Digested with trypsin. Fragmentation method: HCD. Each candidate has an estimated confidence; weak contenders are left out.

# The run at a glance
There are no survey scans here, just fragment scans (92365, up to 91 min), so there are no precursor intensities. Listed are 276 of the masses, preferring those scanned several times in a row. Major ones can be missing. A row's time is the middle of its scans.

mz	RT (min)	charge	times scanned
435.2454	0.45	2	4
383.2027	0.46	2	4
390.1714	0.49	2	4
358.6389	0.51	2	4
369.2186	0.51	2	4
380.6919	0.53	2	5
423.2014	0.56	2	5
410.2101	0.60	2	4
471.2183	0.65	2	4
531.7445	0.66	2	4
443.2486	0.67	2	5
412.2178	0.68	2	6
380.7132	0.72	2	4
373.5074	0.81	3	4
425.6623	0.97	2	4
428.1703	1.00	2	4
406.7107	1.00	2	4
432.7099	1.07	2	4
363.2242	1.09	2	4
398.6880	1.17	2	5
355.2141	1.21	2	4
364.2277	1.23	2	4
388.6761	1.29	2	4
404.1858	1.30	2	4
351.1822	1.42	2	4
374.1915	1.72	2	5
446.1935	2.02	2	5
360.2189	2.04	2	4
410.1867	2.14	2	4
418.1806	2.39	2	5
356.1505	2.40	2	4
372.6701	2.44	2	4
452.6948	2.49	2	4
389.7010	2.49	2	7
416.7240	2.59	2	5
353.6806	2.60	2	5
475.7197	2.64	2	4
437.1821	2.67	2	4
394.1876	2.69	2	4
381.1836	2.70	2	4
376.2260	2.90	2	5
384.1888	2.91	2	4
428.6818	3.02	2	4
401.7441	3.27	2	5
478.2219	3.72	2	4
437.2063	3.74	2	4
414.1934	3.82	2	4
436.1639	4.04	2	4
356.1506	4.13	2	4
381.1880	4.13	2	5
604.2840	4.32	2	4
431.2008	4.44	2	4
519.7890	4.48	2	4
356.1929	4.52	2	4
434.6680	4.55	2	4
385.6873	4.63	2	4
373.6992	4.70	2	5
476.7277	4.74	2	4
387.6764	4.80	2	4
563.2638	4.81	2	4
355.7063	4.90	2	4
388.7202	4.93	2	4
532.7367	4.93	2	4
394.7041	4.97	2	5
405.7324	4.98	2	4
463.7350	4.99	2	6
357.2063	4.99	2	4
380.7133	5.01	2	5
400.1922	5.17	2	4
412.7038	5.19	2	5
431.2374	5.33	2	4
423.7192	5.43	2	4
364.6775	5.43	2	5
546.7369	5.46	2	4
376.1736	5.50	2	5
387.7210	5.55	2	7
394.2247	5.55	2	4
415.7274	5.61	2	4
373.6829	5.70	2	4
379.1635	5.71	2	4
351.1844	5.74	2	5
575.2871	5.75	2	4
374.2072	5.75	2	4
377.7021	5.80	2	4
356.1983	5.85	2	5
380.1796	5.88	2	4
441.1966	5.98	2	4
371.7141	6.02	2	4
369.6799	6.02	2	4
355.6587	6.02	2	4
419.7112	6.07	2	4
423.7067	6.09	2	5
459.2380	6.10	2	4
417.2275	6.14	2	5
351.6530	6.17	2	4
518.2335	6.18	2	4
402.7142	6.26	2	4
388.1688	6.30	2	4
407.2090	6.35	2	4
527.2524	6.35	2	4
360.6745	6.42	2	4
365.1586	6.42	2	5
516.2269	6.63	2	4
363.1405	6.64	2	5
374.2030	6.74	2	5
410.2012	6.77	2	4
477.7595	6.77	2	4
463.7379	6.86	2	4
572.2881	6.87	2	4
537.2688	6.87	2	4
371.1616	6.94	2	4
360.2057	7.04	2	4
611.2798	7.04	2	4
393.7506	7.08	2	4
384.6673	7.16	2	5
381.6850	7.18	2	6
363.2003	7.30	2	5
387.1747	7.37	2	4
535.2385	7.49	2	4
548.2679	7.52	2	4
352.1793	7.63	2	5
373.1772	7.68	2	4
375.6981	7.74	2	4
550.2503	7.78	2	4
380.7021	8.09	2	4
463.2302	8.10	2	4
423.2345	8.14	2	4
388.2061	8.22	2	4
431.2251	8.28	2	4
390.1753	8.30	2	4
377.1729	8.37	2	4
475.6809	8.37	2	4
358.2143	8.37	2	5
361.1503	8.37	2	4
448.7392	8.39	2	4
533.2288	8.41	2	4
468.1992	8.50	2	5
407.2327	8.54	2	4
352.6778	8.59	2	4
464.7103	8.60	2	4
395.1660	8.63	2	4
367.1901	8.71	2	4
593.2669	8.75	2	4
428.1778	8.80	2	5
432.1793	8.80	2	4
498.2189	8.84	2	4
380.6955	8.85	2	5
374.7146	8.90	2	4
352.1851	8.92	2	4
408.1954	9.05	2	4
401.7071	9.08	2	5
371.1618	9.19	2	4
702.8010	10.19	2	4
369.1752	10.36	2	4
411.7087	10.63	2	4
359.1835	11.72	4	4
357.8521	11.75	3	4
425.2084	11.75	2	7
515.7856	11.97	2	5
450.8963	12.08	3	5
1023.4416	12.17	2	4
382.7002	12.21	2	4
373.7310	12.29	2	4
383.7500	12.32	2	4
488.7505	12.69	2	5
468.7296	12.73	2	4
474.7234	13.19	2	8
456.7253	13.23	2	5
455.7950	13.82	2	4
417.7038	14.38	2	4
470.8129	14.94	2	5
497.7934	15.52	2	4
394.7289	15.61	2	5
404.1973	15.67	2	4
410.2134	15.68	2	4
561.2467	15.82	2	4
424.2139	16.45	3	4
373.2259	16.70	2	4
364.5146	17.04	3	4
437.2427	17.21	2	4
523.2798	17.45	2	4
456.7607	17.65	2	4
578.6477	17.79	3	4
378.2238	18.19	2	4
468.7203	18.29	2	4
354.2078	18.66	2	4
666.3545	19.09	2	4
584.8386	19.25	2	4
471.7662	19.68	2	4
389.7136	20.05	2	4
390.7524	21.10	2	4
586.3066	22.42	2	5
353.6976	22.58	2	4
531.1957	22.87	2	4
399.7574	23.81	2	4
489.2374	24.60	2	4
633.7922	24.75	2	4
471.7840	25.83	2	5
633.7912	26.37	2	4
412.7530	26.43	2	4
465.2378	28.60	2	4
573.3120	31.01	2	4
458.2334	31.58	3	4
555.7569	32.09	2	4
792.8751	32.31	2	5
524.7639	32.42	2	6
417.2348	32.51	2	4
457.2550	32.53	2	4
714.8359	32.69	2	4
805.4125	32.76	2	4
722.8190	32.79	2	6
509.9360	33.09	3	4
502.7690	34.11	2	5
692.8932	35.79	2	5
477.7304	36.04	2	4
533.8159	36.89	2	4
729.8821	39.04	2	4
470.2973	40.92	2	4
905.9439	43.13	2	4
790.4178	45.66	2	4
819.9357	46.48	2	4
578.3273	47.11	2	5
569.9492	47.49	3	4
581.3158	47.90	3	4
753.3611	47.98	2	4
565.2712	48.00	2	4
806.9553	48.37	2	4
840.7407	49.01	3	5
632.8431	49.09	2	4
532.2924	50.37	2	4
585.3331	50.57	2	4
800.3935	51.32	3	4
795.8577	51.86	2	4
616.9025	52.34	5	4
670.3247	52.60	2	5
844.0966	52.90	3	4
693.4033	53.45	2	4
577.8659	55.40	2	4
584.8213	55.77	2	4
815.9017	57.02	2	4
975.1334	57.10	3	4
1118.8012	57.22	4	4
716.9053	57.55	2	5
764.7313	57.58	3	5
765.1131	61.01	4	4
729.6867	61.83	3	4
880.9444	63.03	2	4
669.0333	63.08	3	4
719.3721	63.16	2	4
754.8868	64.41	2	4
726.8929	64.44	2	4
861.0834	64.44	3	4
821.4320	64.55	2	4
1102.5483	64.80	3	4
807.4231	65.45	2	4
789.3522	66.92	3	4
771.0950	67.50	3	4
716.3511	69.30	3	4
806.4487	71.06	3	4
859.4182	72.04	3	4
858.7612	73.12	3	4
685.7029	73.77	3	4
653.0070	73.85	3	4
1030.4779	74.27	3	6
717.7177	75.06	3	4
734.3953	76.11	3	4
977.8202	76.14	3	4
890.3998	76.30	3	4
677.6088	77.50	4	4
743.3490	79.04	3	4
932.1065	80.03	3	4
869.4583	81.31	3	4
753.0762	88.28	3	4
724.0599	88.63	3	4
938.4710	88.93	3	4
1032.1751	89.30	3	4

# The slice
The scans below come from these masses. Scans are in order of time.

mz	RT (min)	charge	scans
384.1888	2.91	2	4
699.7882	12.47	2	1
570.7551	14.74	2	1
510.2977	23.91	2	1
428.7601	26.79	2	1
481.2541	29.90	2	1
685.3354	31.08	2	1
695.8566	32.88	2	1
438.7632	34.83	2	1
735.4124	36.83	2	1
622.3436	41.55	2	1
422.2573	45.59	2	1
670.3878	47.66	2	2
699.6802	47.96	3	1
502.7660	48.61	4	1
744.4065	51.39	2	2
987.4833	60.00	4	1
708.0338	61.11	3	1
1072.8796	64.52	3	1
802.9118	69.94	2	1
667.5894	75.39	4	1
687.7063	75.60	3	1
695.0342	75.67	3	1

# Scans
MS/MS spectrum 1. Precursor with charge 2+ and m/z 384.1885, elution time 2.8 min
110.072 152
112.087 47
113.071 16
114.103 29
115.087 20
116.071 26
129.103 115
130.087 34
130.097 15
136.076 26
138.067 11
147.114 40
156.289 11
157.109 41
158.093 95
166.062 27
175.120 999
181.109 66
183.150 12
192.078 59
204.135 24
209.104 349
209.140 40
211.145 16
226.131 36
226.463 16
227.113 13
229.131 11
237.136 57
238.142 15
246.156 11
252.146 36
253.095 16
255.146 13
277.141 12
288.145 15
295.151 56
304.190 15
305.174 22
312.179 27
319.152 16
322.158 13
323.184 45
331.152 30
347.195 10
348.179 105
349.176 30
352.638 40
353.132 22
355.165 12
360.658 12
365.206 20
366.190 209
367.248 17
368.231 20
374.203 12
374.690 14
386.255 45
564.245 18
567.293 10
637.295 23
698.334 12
Fragment ions: none
Likeliest peptide: no confident match

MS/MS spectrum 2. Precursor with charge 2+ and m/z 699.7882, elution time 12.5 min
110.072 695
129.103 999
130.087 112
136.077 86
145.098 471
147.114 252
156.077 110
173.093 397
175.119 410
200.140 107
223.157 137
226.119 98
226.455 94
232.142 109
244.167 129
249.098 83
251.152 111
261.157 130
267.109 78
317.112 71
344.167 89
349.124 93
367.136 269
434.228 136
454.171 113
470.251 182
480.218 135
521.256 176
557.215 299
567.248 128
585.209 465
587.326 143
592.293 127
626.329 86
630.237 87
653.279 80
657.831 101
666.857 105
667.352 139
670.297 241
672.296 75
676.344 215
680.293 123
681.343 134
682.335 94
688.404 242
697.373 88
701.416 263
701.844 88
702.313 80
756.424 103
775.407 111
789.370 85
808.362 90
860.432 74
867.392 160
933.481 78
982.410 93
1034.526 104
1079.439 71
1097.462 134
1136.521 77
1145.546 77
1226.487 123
Fragment ions: 129.103 = y1-H2O, 145.098 = a2, 173.093 = b2, 147.114 = y1, 521.256 = y5, 867.392 = y9, 434.228 = y4, 1097.462 = y11, 592.293 = y6, 1226.487 = y12, 130.087 = y1-NH3, 982.410 = y10, 1079.439 = y11-H2O
Likeliest peptide: TAEDDGSMASGTEK (confident, 99%)

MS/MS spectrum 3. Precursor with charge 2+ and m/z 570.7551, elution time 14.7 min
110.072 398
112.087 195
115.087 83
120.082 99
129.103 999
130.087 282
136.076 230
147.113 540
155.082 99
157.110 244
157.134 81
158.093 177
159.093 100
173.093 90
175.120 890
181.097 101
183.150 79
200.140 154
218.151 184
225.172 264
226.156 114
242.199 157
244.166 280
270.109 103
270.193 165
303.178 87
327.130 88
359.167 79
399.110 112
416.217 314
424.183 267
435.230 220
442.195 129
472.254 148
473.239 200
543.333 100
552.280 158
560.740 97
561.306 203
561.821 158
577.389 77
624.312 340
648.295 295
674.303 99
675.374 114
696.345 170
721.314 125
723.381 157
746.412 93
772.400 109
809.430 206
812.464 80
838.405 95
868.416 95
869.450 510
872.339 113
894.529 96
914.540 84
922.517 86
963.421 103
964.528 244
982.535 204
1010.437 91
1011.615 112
Fragment ions: none
Likeliest peptide: not identified

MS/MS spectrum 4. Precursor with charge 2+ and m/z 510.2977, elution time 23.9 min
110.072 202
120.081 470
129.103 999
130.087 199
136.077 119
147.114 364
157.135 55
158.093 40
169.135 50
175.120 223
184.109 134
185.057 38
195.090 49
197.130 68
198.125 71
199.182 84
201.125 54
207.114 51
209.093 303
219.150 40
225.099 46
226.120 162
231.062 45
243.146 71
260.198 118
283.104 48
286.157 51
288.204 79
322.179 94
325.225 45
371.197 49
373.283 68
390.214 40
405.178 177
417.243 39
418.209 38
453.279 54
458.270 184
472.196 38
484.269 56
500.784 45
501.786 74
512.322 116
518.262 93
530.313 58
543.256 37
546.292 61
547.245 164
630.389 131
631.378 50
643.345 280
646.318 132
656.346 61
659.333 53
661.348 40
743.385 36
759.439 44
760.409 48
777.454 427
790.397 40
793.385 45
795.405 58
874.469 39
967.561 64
Fragment ions: 129.103 = y1-H2O, 120.081 = immonium F, 777.454 = y6, 147.114 = y1, 130.087 = y1-NH3, 405.178 = internal-FEQ, 226.120 = b2-NH3, 630.389 = y5, 260.198 = y2, 518.262 = internal-FEQL, 501.786 = p-NH3 2+, 243.146 = b2, 373.283 = y3, 453.279 = y7 2+, 371.197 = internal-EQL, 760.409 = b6, 759.439 = y6-H2O, 390.214 = b3
Likeliest peptide: NKFEQLLK (confident, 99%)

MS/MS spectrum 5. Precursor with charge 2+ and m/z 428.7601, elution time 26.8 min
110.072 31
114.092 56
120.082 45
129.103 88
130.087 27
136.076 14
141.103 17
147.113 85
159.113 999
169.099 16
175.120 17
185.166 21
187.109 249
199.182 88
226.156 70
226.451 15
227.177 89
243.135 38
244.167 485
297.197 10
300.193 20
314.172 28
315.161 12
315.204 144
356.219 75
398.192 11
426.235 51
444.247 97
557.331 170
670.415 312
Fragment ions: 159.113 = a2, 244.167 = y2, 670.415 = y6, 187.109 = b2, 557.331 = y5, 315.204 = y3, 444.247 = y4, 227.177 = internal-IL, 129.103 = y1-H2O, 199.182 = internal-IL-CO, 147.113 = y1, 356.219 = internal-ILE, 226.156 = y2-H2O, 426.235 = y4-H2O, 243.135 = internal-LE, 314.172 = internal-LEA, 130.087 = y1-NH3, 300.193 = b3, 169.099 = b2-H2O
Likeliest peptide: SVILEAPK (confident, 99%)

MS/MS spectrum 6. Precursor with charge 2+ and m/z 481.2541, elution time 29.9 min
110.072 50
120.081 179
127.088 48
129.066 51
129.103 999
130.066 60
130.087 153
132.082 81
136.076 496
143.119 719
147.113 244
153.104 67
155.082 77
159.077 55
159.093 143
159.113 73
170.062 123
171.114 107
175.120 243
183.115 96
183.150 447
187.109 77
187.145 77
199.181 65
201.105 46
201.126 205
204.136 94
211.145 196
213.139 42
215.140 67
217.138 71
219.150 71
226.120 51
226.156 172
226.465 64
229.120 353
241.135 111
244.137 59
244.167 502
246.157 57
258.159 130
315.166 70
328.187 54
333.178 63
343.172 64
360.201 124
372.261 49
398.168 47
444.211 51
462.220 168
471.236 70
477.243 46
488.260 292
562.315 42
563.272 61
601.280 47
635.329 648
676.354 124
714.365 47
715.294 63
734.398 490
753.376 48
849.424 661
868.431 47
Fragment ions: 129.103 = y1-H2O, 147.113 = y1, 462.220 = y4, 130.087 = y1-NH3, 159.093 = immonium W, 258.159 = a2, 676.354 = y6, 204.136 = y2, 187.109 = y2-NH3, 315.166 = y3-H2O, 333.178 = y3, 563.272 = y5, 444.211 = y4-H2O
Likeliest peptide: WVLTEEGK (probable, 90%)

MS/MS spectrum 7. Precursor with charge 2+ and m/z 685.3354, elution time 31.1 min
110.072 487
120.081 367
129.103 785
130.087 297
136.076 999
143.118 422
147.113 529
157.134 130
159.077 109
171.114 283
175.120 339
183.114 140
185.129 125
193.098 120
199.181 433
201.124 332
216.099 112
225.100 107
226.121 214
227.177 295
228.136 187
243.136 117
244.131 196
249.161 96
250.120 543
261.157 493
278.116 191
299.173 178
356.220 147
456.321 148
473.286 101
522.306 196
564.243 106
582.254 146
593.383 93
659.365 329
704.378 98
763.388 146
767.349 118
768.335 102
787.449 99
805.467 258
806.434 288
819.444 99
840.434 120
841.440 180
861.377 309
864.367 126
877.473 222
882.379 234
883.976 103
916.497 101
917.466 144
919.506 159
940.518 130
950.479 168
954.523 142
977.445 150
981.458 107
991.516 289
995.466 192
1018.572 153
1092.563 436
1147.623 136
Fragment ions: 136.076 = immonium Y, 250.120 = a2, 110.072 = immonium H, 1092.563 = y9, 120.081 = immonium F, 175.120 = y1, 659.365 = y5, 991.516 = y8, 806.434 = y6, 877.473 = y7, 522.306 = y4, 278.116 = b2, 564.243 = b5
Likeliest peptide: NYTNAFHALYR (confident, 99%)
Probably mixed in: EVSHEWNLINK [z=2] - 147.113 = y1, 261.157 = y2, 582.254 = b5, 768.335 = b6, 787.449 = y6, 882.379 = b7, 916.497 = y7, 995.466 = b8

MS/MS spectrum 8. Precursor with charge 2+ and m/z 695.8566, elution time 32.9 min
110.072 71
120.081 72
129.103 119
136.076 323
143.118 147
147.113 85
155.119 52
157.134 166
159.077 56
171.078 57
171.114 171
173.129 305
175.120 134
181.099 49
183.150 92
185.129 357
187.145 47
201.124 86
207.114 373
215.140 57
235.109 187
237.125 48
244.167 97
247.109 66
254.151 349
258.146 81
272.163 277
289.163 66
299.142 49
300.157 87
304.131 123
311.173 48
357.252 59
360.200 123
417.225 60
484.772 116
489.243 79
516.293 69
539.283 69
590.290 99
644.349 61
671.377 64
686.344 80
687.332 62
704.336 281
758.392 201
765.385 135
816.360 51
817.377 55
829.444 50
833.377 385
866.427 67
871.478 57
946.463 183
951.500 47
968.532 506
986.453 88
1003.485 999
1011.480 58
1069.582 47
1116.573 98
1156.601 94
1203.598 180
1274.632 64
Fragment ions: 968.532 = y8, 207.114 = a2, 758.392 = y6, 235.109 = b2, 175.120 = y1, 304.131 = b3-H2O, 484.772 = y8 2+, 1156.601 = y10, 120.081 = immonium F, 516.293 = y4, 289.163 = y2, 644.349 = y5, 417.225 = y3, 871.478 = y7, 1069.582 = y9, 951.500 = y8-NH3
Likeliest peptide: SFSTPLNQVQNR (confident, 99%)
Probably mixed in: LASIGLENTEANR [z=2] - 185.129 = b2, 272.163 = b3, 360.200 = y3, 489.243 = y4, 590.290 = y5, 704.336 = y6, 833.377 = y7, 946.463 = y8, 1003.485 = y9, 1116.573 = y10, 1203.598 = y11, 1274.632 = y12

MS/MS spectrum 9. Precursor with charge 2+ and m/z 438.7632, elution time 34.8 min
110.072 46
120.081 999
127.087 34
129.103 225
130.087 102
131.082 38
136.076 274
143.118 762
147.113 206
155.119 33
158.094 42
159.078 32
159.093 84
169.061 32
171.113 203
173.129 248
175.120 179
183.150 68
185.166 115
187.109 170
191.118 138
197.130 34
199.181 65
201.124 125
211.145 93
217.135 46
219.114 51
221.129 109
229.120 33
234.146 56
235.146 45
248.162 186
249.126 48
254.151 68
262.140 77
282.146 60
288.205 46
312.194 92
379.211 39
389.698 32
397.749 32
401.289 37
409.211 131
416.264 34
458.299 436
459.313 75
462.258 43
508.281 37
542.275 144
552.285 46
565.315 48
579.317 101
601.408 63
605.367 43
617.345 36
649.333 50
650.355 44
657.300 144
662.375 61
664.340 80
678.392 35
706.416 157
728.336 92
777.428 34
Fragment ions: 120.081 = immonium F, 143.118 = a2, 458.299 = y4, 173.129 = internal-VT-CO, 129.103 = y1-H2O, 147.113 = y1, 171.113 = b2, 248.162 = y2, 706.416 = y6, 201.124 = internal-VT, 221.129 = internal-TF-CO, 130.087 = y1-NH3, 211.145 = internal-PL, 312.194 = internal-PLT, 254.151 = b3-H2O, 183.150 = internal-PL-CO, 249.126 = internal-TF, 605.367 = y5
Likeliest peptide: AVTFPLTK (confident, 99%)

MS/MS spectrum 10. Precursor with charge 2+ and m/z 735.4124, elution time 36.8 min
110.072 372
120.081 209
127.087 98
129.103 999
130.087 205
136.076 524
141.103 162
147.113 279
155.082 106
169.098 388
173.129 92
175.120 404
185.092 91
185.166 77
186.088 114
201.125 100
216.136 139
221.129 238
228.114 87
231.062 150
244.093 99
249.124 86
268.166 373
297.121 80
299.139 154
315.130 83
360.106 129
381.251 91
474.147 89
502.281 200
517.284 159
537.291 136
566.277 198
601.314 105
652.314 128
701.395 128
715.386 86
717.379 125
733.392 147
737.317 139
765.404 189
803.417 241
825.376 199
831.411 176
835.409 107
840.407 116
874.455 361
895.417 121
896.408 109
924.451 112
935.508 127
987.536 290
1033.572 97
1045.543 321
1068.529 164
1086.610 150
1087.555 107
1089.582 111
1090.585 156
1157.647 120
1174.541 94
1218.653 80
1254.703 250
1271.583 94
Fragment ions: 129.103 = y1-H2O, 874.455 = y8, 987.536 = y9, 147.113 = y1, 1254.703 = y12, 803.417 = y7, 130.087 = y1-NH3, 1086.610 = y10, 216.136 = b2, 1157.647 = y11
Likeliest peptide: SKPAVIAGIDELEK (confident, 99%)

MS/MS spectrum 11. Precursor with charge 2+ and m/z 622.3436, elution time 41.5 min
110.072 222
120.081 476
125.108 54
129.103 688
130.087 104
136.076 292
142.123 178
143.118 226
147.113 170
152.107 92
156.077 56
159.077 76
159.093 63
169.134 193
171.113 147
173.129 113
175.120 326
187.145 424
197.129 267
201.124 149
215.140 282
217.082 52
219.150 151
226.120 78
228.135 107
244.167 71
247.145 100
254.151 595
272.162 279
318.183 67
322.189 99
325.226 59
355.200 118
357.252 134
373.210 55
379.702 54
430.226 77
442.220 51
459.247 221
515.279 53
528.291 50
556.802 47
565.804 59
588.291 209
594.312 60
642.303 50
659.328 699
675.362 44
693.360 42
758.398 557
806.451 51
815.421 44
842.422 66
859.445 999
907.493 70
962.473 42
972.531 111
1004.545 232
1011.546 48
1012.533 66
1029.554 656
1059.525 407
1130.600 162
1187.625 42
Fragment ions: 859.445 = y7, 659.328 = y5, 1029.554 = y9, 254.151 = b3-H2O, 758.398 = y6, 120.081 = immonium F, 187.145 = a2, 175.120 = y1, 215.140 = b2, 272.162 = b3, 197.129 = b2-H2O, 143.118 = internal-GL-CO, 110.072 = immonium H, 459.247 = y3, 588.291 = y4, 1130.600 = y10, 201.124 = internal-TV, 171.113 = internal-GL, 173.129 = internal-TV-CO, 972.531 = y8, 322.189 = y2, 430.226 = y7 2+, 159.077 = internal-TG, 244.167 = a3, 1012.533 = y9-NH3, 842.422 = y7-NH3, 565.804 = y10 2+, 373.210 = internal-TGLT, 379.702 = y6 2+, 515.279 = y9 2+, 442.220 = y3-NH3, 642.303 = y5-NH3, 1011.546 = y9-H2O, 556.802 = y10-H2O 2+
Likeliest peptide: LTGLTVAEHFR (confident, 99%)

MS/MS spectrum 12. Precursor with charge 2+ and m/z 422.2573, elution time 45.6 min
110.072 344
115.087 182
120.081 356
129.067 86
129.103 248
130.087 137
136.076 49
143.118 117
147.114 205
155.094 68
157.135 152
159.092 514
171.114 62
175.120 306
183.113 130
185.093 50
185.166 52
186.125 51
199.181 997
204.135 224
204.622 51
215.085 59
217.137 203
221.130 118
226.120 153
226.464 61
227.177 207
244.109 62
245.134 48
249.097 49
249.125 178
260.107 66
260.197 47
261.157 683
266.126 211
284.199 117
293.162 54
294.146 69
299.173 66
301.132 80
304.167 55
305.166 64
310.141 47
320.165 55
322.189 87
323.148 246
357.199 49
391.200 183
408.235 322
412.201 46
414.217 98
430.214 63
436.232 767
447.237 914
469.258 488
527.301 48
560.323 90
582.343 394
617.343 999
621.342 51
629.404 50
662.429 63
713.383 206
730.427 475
Fragment ions: 617.343 = y6, 199.181 = a2, 447.237 = y4, 261.157 = y3, 159.092 = immonium W, 730.427 = y7, 129.103 = y1-H2O, 204.135 = y2, 227.177 = b2, 147.114 = y1, 130.087 = y1-NH3, 143.118 = internal-LG-CO, 284.199 = b3, 414.217 = internal-GIWG, 560.323 = y5, 301.132 = internal-WGG, 430.214 = y4-NH3, 244.109 = internal-WG, 171.114 = internal-LG, 186.125 = y2-H2O
Likeliest peptide: ILGIWGGK (confident, 99%)

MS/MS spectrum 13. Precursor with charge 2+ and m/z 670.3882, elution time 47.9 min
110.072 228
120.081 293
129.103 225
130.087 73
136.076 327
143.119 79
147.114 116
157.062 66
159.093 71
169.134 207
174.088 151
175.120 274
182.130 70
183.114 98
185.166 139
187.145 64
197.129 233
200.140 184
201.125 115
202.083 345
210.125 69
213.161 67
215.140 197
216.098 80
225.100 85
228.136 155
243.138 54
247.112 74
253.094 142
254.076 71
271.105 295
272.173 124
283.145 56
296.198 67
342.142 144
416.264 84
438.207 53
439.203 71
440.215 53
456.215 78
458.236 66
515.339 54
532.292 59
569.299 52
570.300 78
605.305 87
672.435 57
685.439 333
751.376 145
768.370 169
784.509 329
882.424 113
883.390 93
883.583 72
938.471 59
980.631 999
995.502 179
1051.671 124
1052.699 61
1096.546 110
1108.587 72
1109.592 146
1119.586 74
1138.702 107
Fragment ions: 980.631 = y9, 685.439 = y6, 784.509 = y7, 271.105 = b3-H2O, 175.120 = y1, 342.142 = b4-H2O, 1051.671 = y10, 416.264 = y3, 883.583 = y8, 296.198 = internal-PVV, 157.062 = b2-H2O, 515.339 = y4
Likeliest peptide: SSNAPVVGLVLQR (probable, 95%)
Probably mixed in: ELTGGIYFGEPR [z=2] - 243.138 = b2, 272.173 = y2, 458.236 = y4, 605.305 = y5, 768.370 = y6, 938.471 = b9, 995.502 = y9, 1096.546 = y10

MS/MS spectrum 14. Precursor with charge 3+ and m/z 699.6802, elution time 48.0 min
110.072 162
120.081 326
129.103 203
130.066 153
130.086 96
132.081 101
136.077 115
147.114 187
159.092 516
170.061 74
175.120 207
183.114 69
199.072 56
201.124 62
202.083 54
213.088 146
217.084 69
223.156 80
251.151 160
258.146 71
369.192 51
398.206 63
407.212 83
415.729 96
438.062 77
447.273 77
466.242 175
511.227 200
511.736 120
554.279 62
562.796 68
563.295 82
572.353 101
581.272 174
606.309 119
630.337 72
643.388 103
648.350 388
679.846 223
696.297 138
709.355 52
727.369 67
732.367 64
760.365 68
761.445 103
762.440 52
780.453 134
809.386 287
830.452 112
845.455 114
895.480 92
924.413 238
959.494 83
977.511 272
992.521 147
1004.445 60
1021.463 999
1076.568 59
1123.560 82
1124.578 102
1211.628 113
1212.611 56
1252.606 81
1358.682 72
Fragment ions: 1021.463 = y8, 648.350 = b6, 809.386 = y6, 977.511 = b9, 924.413 = y7, 175.120 = y1, 466.242 = y3, 581.272 = y4, 110.072 = immonium H, 251.151 = b2, 213.088 = internal-PD, 696.297 = y5, 136.077 = immonium Y, 830.452 = b8-H2O, 415.729 = b8-H2O 2+, 959.494 = b9-H2O, 223.156 = a2, 447.273 = b4, 630.337 = b6-H2O, 183.114 = internal-IS-H2O, 217.084 = internal-SE, 398.206 = internal-PVSN, 201.124 = internal-IS, 1004.445 = y8-NH3, 1076.568 = b10, 199.072 = internal-SE-H2O, 202.083 = internal-SN
Likeliest peptide: HLPVSNISEVPDLDDQYR (confident, 99%)
Probably mixed in: RPDYISIFMEK [z=2] - 147.114 = y1, 369.192 = b3, 732.367 = b6, 845.455 = b7, 992.521 = b8, 1123.560 = b9, 1252.606 = b10

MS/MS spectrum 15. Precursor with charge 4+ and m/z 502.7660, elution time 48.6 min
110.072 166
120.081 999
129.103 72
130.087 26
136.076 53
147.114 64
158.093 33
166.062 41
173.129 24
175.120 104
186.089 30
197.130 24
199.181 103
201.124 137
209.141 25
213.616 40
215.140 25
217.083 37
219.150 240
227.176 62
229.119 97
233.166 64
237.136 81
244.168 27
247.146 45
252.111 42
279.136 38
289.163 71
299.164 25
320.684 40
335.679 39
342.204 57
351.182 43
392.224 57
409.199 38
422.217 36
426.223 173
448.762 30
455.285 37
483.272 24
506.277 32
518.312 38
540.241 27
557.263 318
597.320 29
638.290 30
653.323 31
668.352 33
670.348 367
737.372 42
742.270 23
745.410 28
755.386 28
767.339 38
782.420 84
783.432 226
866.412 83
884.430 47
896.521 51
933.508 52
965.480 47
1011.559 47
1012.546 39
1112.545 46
Fragment ions: 120.081 = immonium F, 670.348 = y5, 557.263 = y4, 219.150 = a2, 783.432 = y6, 426.223 = y3, 110.072 = immonium H, 201.124 = internal-LD-CO, 175.120 = y1, 199.181 = internal-IL-CO, 229.119 = internal-LD, 866.412 = b8-H2O, 237.136 = internal-VH, 289.163 = y2, 227.176 = internal-IL, 342.204 = internal-LDI, 392.224 = y6 2+, 896.521 = y7, 884.430 = b8, 1112.545 = b10, 247.146 = b2, 351.182 = internal-VHN, 252.111 = internal-HN, 737.372 = b7-H2O, 213.616 = y3 2+, 335.679 = y5 2+, 279.136 = y4 2+, 409.199 = y3-NH3, 217.083 = internal-SE, 422.217 = internal-VHNA, 158.093 = y1-NH3, 668.352 = b6, 506.277 = y8 2+, 653.323 = y5-NH3, 186.089 = internal-NA, 448.762 = y7 2+, 597.320 = b5, 755.386 = b7, 540.241 = y4-NH3, 209.141 = internal-VH-CO, 299.164 = b5 2+, 483.272 = b4
Likeliest peptide: FVVHNASELDILLMHNR (confident, 99%)

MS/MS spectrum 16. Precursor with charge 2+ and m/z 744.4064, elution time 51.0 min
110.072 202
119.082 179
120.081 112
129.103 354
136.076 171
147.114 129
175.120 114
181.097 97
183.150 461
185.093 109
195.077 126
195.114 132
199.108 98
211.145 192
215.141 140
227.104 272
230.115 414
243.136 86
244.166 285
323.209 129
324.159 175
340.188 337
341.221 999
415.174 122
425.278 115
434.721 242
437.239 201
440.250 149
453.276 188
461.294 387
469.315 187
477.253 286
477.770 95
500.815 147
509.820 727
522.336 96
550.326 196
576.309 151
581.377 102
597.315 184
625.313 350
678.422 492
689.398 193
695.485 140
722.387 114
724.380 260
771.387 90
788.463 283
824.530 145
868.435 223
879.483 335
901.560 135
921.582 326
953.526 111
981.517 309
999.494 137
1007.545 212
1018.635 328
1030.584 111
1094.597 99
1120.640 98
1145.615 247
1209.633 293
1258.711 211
Fragment ions: 230.115 = b2, 788.463 = y8, 1145.615 = y11, 1258.711 = y12, 689.398 = y7, 576.309 = y6, 901.560 = y9, 175.120 = y1, 1030.584 = y10
Likeliest peptide: TQIDEIVLVGGSTR (probable, 90%)

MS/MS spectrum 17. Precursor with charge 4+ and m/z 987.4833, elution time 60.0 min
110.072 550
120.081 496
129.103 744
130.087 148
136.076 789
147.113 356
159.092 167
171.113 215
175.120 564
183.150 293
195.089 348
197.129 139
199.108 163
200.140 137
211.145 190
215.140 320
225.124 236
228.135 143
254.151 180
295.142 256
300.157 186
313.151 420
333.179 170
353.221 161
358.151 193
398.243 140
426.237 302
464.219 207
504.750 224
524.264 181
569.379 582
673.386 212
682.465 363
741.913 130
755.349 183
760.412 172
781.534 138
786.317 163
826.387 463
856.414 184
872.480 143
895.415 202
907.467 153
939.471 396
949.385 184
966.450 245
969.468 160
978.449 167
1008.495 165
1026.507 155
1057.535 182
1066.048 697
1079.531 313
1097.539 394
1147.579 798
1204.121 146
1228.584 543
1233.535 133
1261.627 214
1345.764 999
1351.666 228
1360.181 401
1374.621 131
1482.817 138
Fragment ions: 1345.764 = y12, 1147.579 = y20 2+, 136.076 = immonium Y, 1066.048 = y19 2+, 569.379 = y5, 175.120 = y1, 110.072 = immonium H, 1228.584 = b11, 120.081 = immonium F, 826.387 = b7, 313.151 = internal-PTN, 1360.181 = y24 2+, 939.471 = b8, 1097.539 = b10, 682.465 = y6, 1079.531 = b10-H2O, 426.237 = internal-PTNL, 183.150 = internal-LP-CO, 295.142 = internal-PTN-H2O, 225.124 = b2-NH3, 1351.666 = y24-NH3 2+, 504.750 = b9-H2O 2+, 171.113 = internal-PT-CO, 673.386 = y12 2+, 211.145 = internal-LP, 300.157 = internal-DAI, 755.349 = b6, 1057.535 = y19-NH3 2+, 1008.495 = b9-H2O, 199.108 = internal-PT, 1026.507 = b9, 1204.121 = y21 2+, 228.135 = internal-NL, 872.480 = y15 2+, 781.534 = y7, 1482.817 = y13, 200.140 = internal-NL-CO, 741.913 = y13 2+
Likeliest peptide: LQHNFDAISAMPTNLYGTNDNFHPENSHVLPALLR (probable, 90%)

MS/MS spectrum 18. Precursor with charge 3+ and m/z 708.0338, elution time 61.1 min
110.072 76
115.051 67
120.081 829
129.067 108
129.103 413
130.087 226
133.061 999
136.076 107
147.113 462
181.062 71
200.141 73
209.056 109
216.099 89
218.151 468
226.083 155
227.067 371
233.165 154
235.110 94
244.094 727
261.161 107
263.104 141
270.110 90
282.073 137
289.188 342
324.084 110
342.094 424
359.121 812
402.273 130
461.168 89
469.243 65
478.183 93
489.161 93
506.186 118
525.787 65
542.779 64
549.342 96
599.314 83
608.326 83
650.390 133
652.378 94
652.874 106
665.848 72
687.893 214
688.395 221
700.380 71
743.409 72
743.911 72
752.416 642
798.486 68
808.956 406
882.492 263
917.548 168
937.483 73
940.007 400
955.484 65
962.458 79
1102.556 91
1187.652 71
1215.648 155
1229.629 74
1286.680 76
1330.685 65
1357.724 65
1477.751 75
Fragment ions: 120.081 = immonium F, 359.121 = b3, 244.094 = b2, 752.416 = y14 2+, 218.151 = y2, 147.113 = y1, 342.094 = b3-NH3, 129.103 = y1-H2O, 808.956 = y15 2+, 940.007 = y17 2+, 227.067 = b2-NH3, 289.188 = y3, 882.492 = y16 2+, 130.087 = y1-NH3, 688.395 = y13 2+ isotope, 687.893 = y13 2+, 917.548 = y9, 226.083 = b2-H2O, 233.165 = internal-FI-CO, 263.104 = internal-DF, 650.390 = y6, 402.273 = y4, 506.186 = b4, 261.161 = internal-FI, 652.874 = y12 2+ isotope, 549.342 = y5, 235.110 = internal-DF-CO, 652.378 = y12 2+, 489.161 = b4-NH3, 216.099 = a2, 200.141 = y2-H2O, 743.911 = y14-H2O 2+ isotope, 743.409 = y14-H2O 2+
Likeliest peptide: DQDFIEATREPGITFLAAK (confident, 99%)

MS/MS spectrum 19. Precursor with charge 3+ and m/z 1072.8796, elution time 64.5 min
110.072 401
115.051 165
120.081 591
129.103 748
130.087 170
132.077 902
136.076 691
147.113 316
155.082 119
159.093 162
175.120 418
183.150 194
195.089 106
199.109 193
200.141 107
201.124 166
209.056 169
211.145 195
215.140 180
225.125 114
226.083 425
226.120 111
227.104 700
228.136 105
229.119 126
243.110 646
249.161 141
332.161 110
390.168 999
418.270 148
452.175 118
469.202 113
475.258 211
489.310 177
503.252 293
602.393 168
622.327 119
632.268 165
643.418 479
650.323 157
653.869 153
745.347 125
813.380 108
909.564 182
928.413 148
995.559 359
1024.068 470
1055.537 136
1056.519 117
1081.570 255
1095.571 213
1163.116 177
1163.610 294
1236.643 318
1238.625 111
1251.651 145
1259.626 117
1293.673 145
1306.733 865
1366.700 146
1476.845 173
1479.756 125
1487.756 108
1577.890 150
Fragment ions: 390.168 = internal-PEY, 1306.733 = y12, 129.103 = y1-H2O, 227.104 = internal-PE, 136.076 = immonium Y, 243.110 = b2, 120.081 = immonium F, 1024.068 = y20 2+, 226.083 = b2-NH3, 110.072 = immonium H, 995.559 = y19 2+, 1236.643 = y23 2+, 147.113 = y1, 1163.610 = y22 2+ isotope, 503.252 = internal-PEYI, 1081.570 = y21 2+, 211.145 = internal-LP, 183.150 = internal-LP-CO, 199.109 = internal-PE-CO, 909.564 = y9, 215.140 = internal-TI, 489.310 = y5, 1163.116 = y22 2+, 1476.845 = y14, 130.087 = y1-NH3, 602.393 = y6, 201.124 = y4-NH3 2+, 632.268 = b5, 650.323 = internal-PEYIF, 653.869 = y12 2+, 1577.890 = y15, 418.270 = y4, 745.347 = b6, 155.082 = internal-GP, 452.175 = b4-NH3, 469.202 = b4, 226.120 = internal-QP, 1487.756 = y27 2+, 195.089 = internal-GH
Likeliest peptide: NQPEYIFYDGPPFATGLPHYGHILAGTIK (confident, 99%)

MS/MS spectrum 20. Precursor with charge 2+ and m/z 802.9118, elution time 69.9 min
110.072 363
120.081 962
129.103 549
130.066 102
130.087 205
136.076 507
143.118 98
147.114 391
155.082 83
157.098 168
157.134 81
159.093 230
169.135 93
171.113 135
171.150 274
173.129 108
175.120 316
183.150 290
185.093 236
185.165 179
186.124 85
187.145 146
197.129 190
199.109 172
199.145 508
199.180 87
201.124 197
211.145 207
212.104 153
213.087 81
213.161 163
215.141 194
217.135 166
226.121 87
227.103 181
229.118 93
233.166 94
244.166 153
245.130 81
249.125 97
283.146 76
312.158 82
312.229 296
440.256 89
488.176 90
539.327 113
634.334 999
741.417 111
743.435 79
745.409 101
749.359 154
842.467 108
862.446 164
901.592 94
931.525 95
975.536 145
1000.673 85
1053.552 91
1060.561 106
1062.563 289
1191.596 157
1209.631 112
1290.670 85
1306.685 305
Fragment ions: 634.334 = y5, 120.081 = immonium F, 175.120 = y1, 1306.685 = y11, 1062.563 = y9, 185.093 = b2, 157.098 = a2, 862.446 = y7, 749.359 = y6, 975.536 = y8, 1209.631 = y10
Likeliest peptide: SPNPFSLLDPNFTR (probable, 90%)

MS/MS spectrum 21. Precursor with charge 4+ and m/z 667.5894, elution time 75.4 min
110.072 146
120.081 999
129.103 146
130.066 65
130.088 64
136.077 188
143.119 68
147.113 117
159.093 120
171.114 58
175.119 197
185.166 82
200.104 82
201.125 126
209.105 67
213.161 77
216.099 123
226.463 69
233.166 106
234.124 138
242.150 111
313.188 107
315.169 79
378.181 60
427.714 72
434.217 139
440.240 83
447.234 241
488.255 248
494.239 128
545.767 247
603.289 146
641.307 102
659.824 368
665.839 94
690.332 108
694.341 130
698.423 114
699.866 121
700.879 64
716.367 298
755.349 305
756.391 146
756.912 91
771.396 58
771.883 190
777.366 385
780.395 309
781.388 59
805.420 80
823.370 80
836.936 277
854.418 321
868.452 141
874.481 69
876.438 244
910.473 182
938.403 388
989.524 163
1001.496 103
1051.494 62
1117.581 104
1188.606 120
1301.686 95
Fragment ions: 938.403 = b7, 777.366 = y7, 876.438 = y8, 175.119 = y1, 136.077 = immonium Y, 989.524 = y9, 110.072 = immonium H, 603.289 = y5, 756.391 = y14-NH3 2+, 434.217 = b3, 694.341 = b5, 1188.606 = y11, 690.332 = y6, 313.188 = internal-LAQ, 1117.581 = y10, 1301.686 = y12, 440.240 = y4, 823.370 = b6, 315.169 = internal-SQV, 700.879 = y13 2+, 1051.494 = b8
Likeliest peptide: NRYPYEDLSQVLAQLVSSYGAHR isolated at M+1 (confident, 99%)

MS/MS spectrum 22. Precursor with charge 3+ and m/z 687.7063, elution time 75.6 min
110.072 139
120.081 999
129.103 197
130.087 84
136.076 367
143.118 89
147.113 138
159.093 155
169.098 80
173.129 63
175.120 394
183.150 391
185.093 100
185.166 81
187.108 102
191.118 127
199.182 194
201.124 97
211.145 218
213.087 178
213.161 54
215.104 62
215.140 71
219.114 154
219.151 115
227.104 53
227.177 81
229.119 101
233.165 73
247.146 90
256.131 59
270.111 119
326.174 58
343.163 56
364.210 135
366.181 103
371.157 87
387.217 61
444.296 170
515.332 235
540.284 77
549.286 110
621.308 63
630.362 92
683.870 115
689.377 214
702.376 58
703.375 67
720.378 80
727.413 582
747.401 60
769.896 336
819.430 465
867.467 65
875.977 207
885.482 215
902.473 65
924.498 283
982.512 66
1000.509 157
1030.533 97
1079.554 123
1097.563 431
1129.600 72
Fragment ions: 120.081 = immonium F, 727.413 = y6, 1097.563 = y10, 175.120 = y1, 183.150 = internal-LP-CO, 515.332 = y4, 211.145 = internal-LP, 885.482 = y8, 199.182 = internal-LL-CO, 213.087 = internal-PD, 1000.509 = y9, 219.114 = b2, 364.210 = y6 2+, 191.118 = a2, 1079.554 = y10-H2O, 270.111 = internal-PDG, 219.151 = internal-FV-CO, 549.286 = y10 2+, 366.181 = b3, 187.108 = internal-VS, 185.093 = internal-PD-CO, 630.362 = y5, 247.146 = internal-FV, 371.157 = internal-PDGT, 227.177 = internal-LL, 185.166 = internal-VL-CO, 720.378 = b7-H2O, 169.098 = internal-VS-H2O, 540.284 = y10-H2O 2+, 867.467 = y8-H2O, 621.308 = b6-H2O, 215.104 = internal-DV, 256.131 = internal-GTP, 326.174 = internal-LPD, 343.163 = internal-DVQ, 213.161 = internal-VL
Likeliest peptide: FAFVSSVLLPDGTPDVQLR (confident, 99%)

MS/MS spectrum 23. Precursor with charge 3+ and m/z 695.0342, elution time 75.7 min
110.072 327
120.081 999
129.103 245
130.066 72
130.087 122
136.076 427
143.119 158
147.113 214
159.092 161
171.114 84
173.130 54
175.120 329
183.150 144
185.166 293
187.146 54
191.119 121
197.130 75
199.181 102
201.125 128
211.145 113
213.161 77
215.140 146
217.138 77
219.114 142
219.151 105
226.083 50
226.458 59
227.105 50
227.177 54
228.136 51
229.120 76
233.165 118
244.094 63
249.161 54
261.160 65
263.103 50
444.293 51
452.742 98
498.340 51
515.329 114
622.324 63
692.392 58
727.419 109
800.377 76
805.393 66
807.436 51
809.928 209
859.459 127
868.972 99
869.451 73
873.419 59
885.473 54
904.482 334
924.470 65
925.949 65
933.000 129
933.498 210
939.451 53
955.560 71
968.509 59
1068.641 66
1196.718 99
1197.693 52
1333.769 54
Fragment ions: 120.081 = immonium F, 175.120 = y1, 933.498 = y17 2+ isotope, 809.928 = y15 2+, 219.114 = b2, 933.000 = y17 2+, 859.459 = y16 2+, 191.119 = a2, 515.329 = y4, 727.419 = y6, 924.470 = y17-NH3 2+, 968.509 = y18 2+, 885.473 = y8
Likeliest peptide: FAFVSSVLLPDGTPDVQLR and a sodium ion in place of a proton (+21.982 Da), position not fixed by the fragments (possible, 40%)

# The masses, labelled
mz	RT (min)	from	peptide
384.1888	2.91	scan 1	no label
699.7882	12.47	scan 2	TAEDDGSMASGTEK
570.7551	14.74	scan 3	no label
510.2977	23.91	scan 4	NKFEQLLK
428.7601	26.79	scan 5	SVILEAPK
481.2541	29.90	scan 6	WVLTEEGK
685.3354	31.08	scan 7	NYTNAFHALYR
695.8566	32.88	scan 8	SFSTPLNQVQNR
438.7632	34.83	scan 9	AVTFPLTK
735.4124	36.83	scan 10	SKPAVIAGIDELEK
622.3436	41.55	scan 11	LTGLTVAEHFR
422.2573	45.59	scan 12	ILGIWGGK
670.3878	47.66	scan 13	SSNAPVVGLVLQR
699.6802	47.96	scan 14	HLPVSNISEVPDLDDQYR
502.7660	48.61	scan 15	FVVHNASELDILLMHNR
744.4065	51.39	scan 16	TQIDEIVLVGGSTR
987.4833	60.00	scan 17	LQHNFDAISAMPTNLYGTNDNFHPENSHVLPALLR
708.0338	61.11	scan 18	DQDFIEATREPGITFLAAK
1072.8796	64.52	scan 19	NQPEYIFYDGPPFATGLPHYGHILAGTIK
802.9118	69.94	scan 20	SPNPFSLLDPNFTR
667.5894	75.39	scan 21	NRYPYEDLSQVLAQLVSSYGAHR isolated at M+1
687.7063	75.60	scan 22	FAFVSSVLLPDGTPDVQLR
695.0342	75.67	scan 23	FAFVSSVLLPDGTPDVQLR, carrying a sodium ion in place of a proton (+21.982 Da) at an undetermined site (only a guess)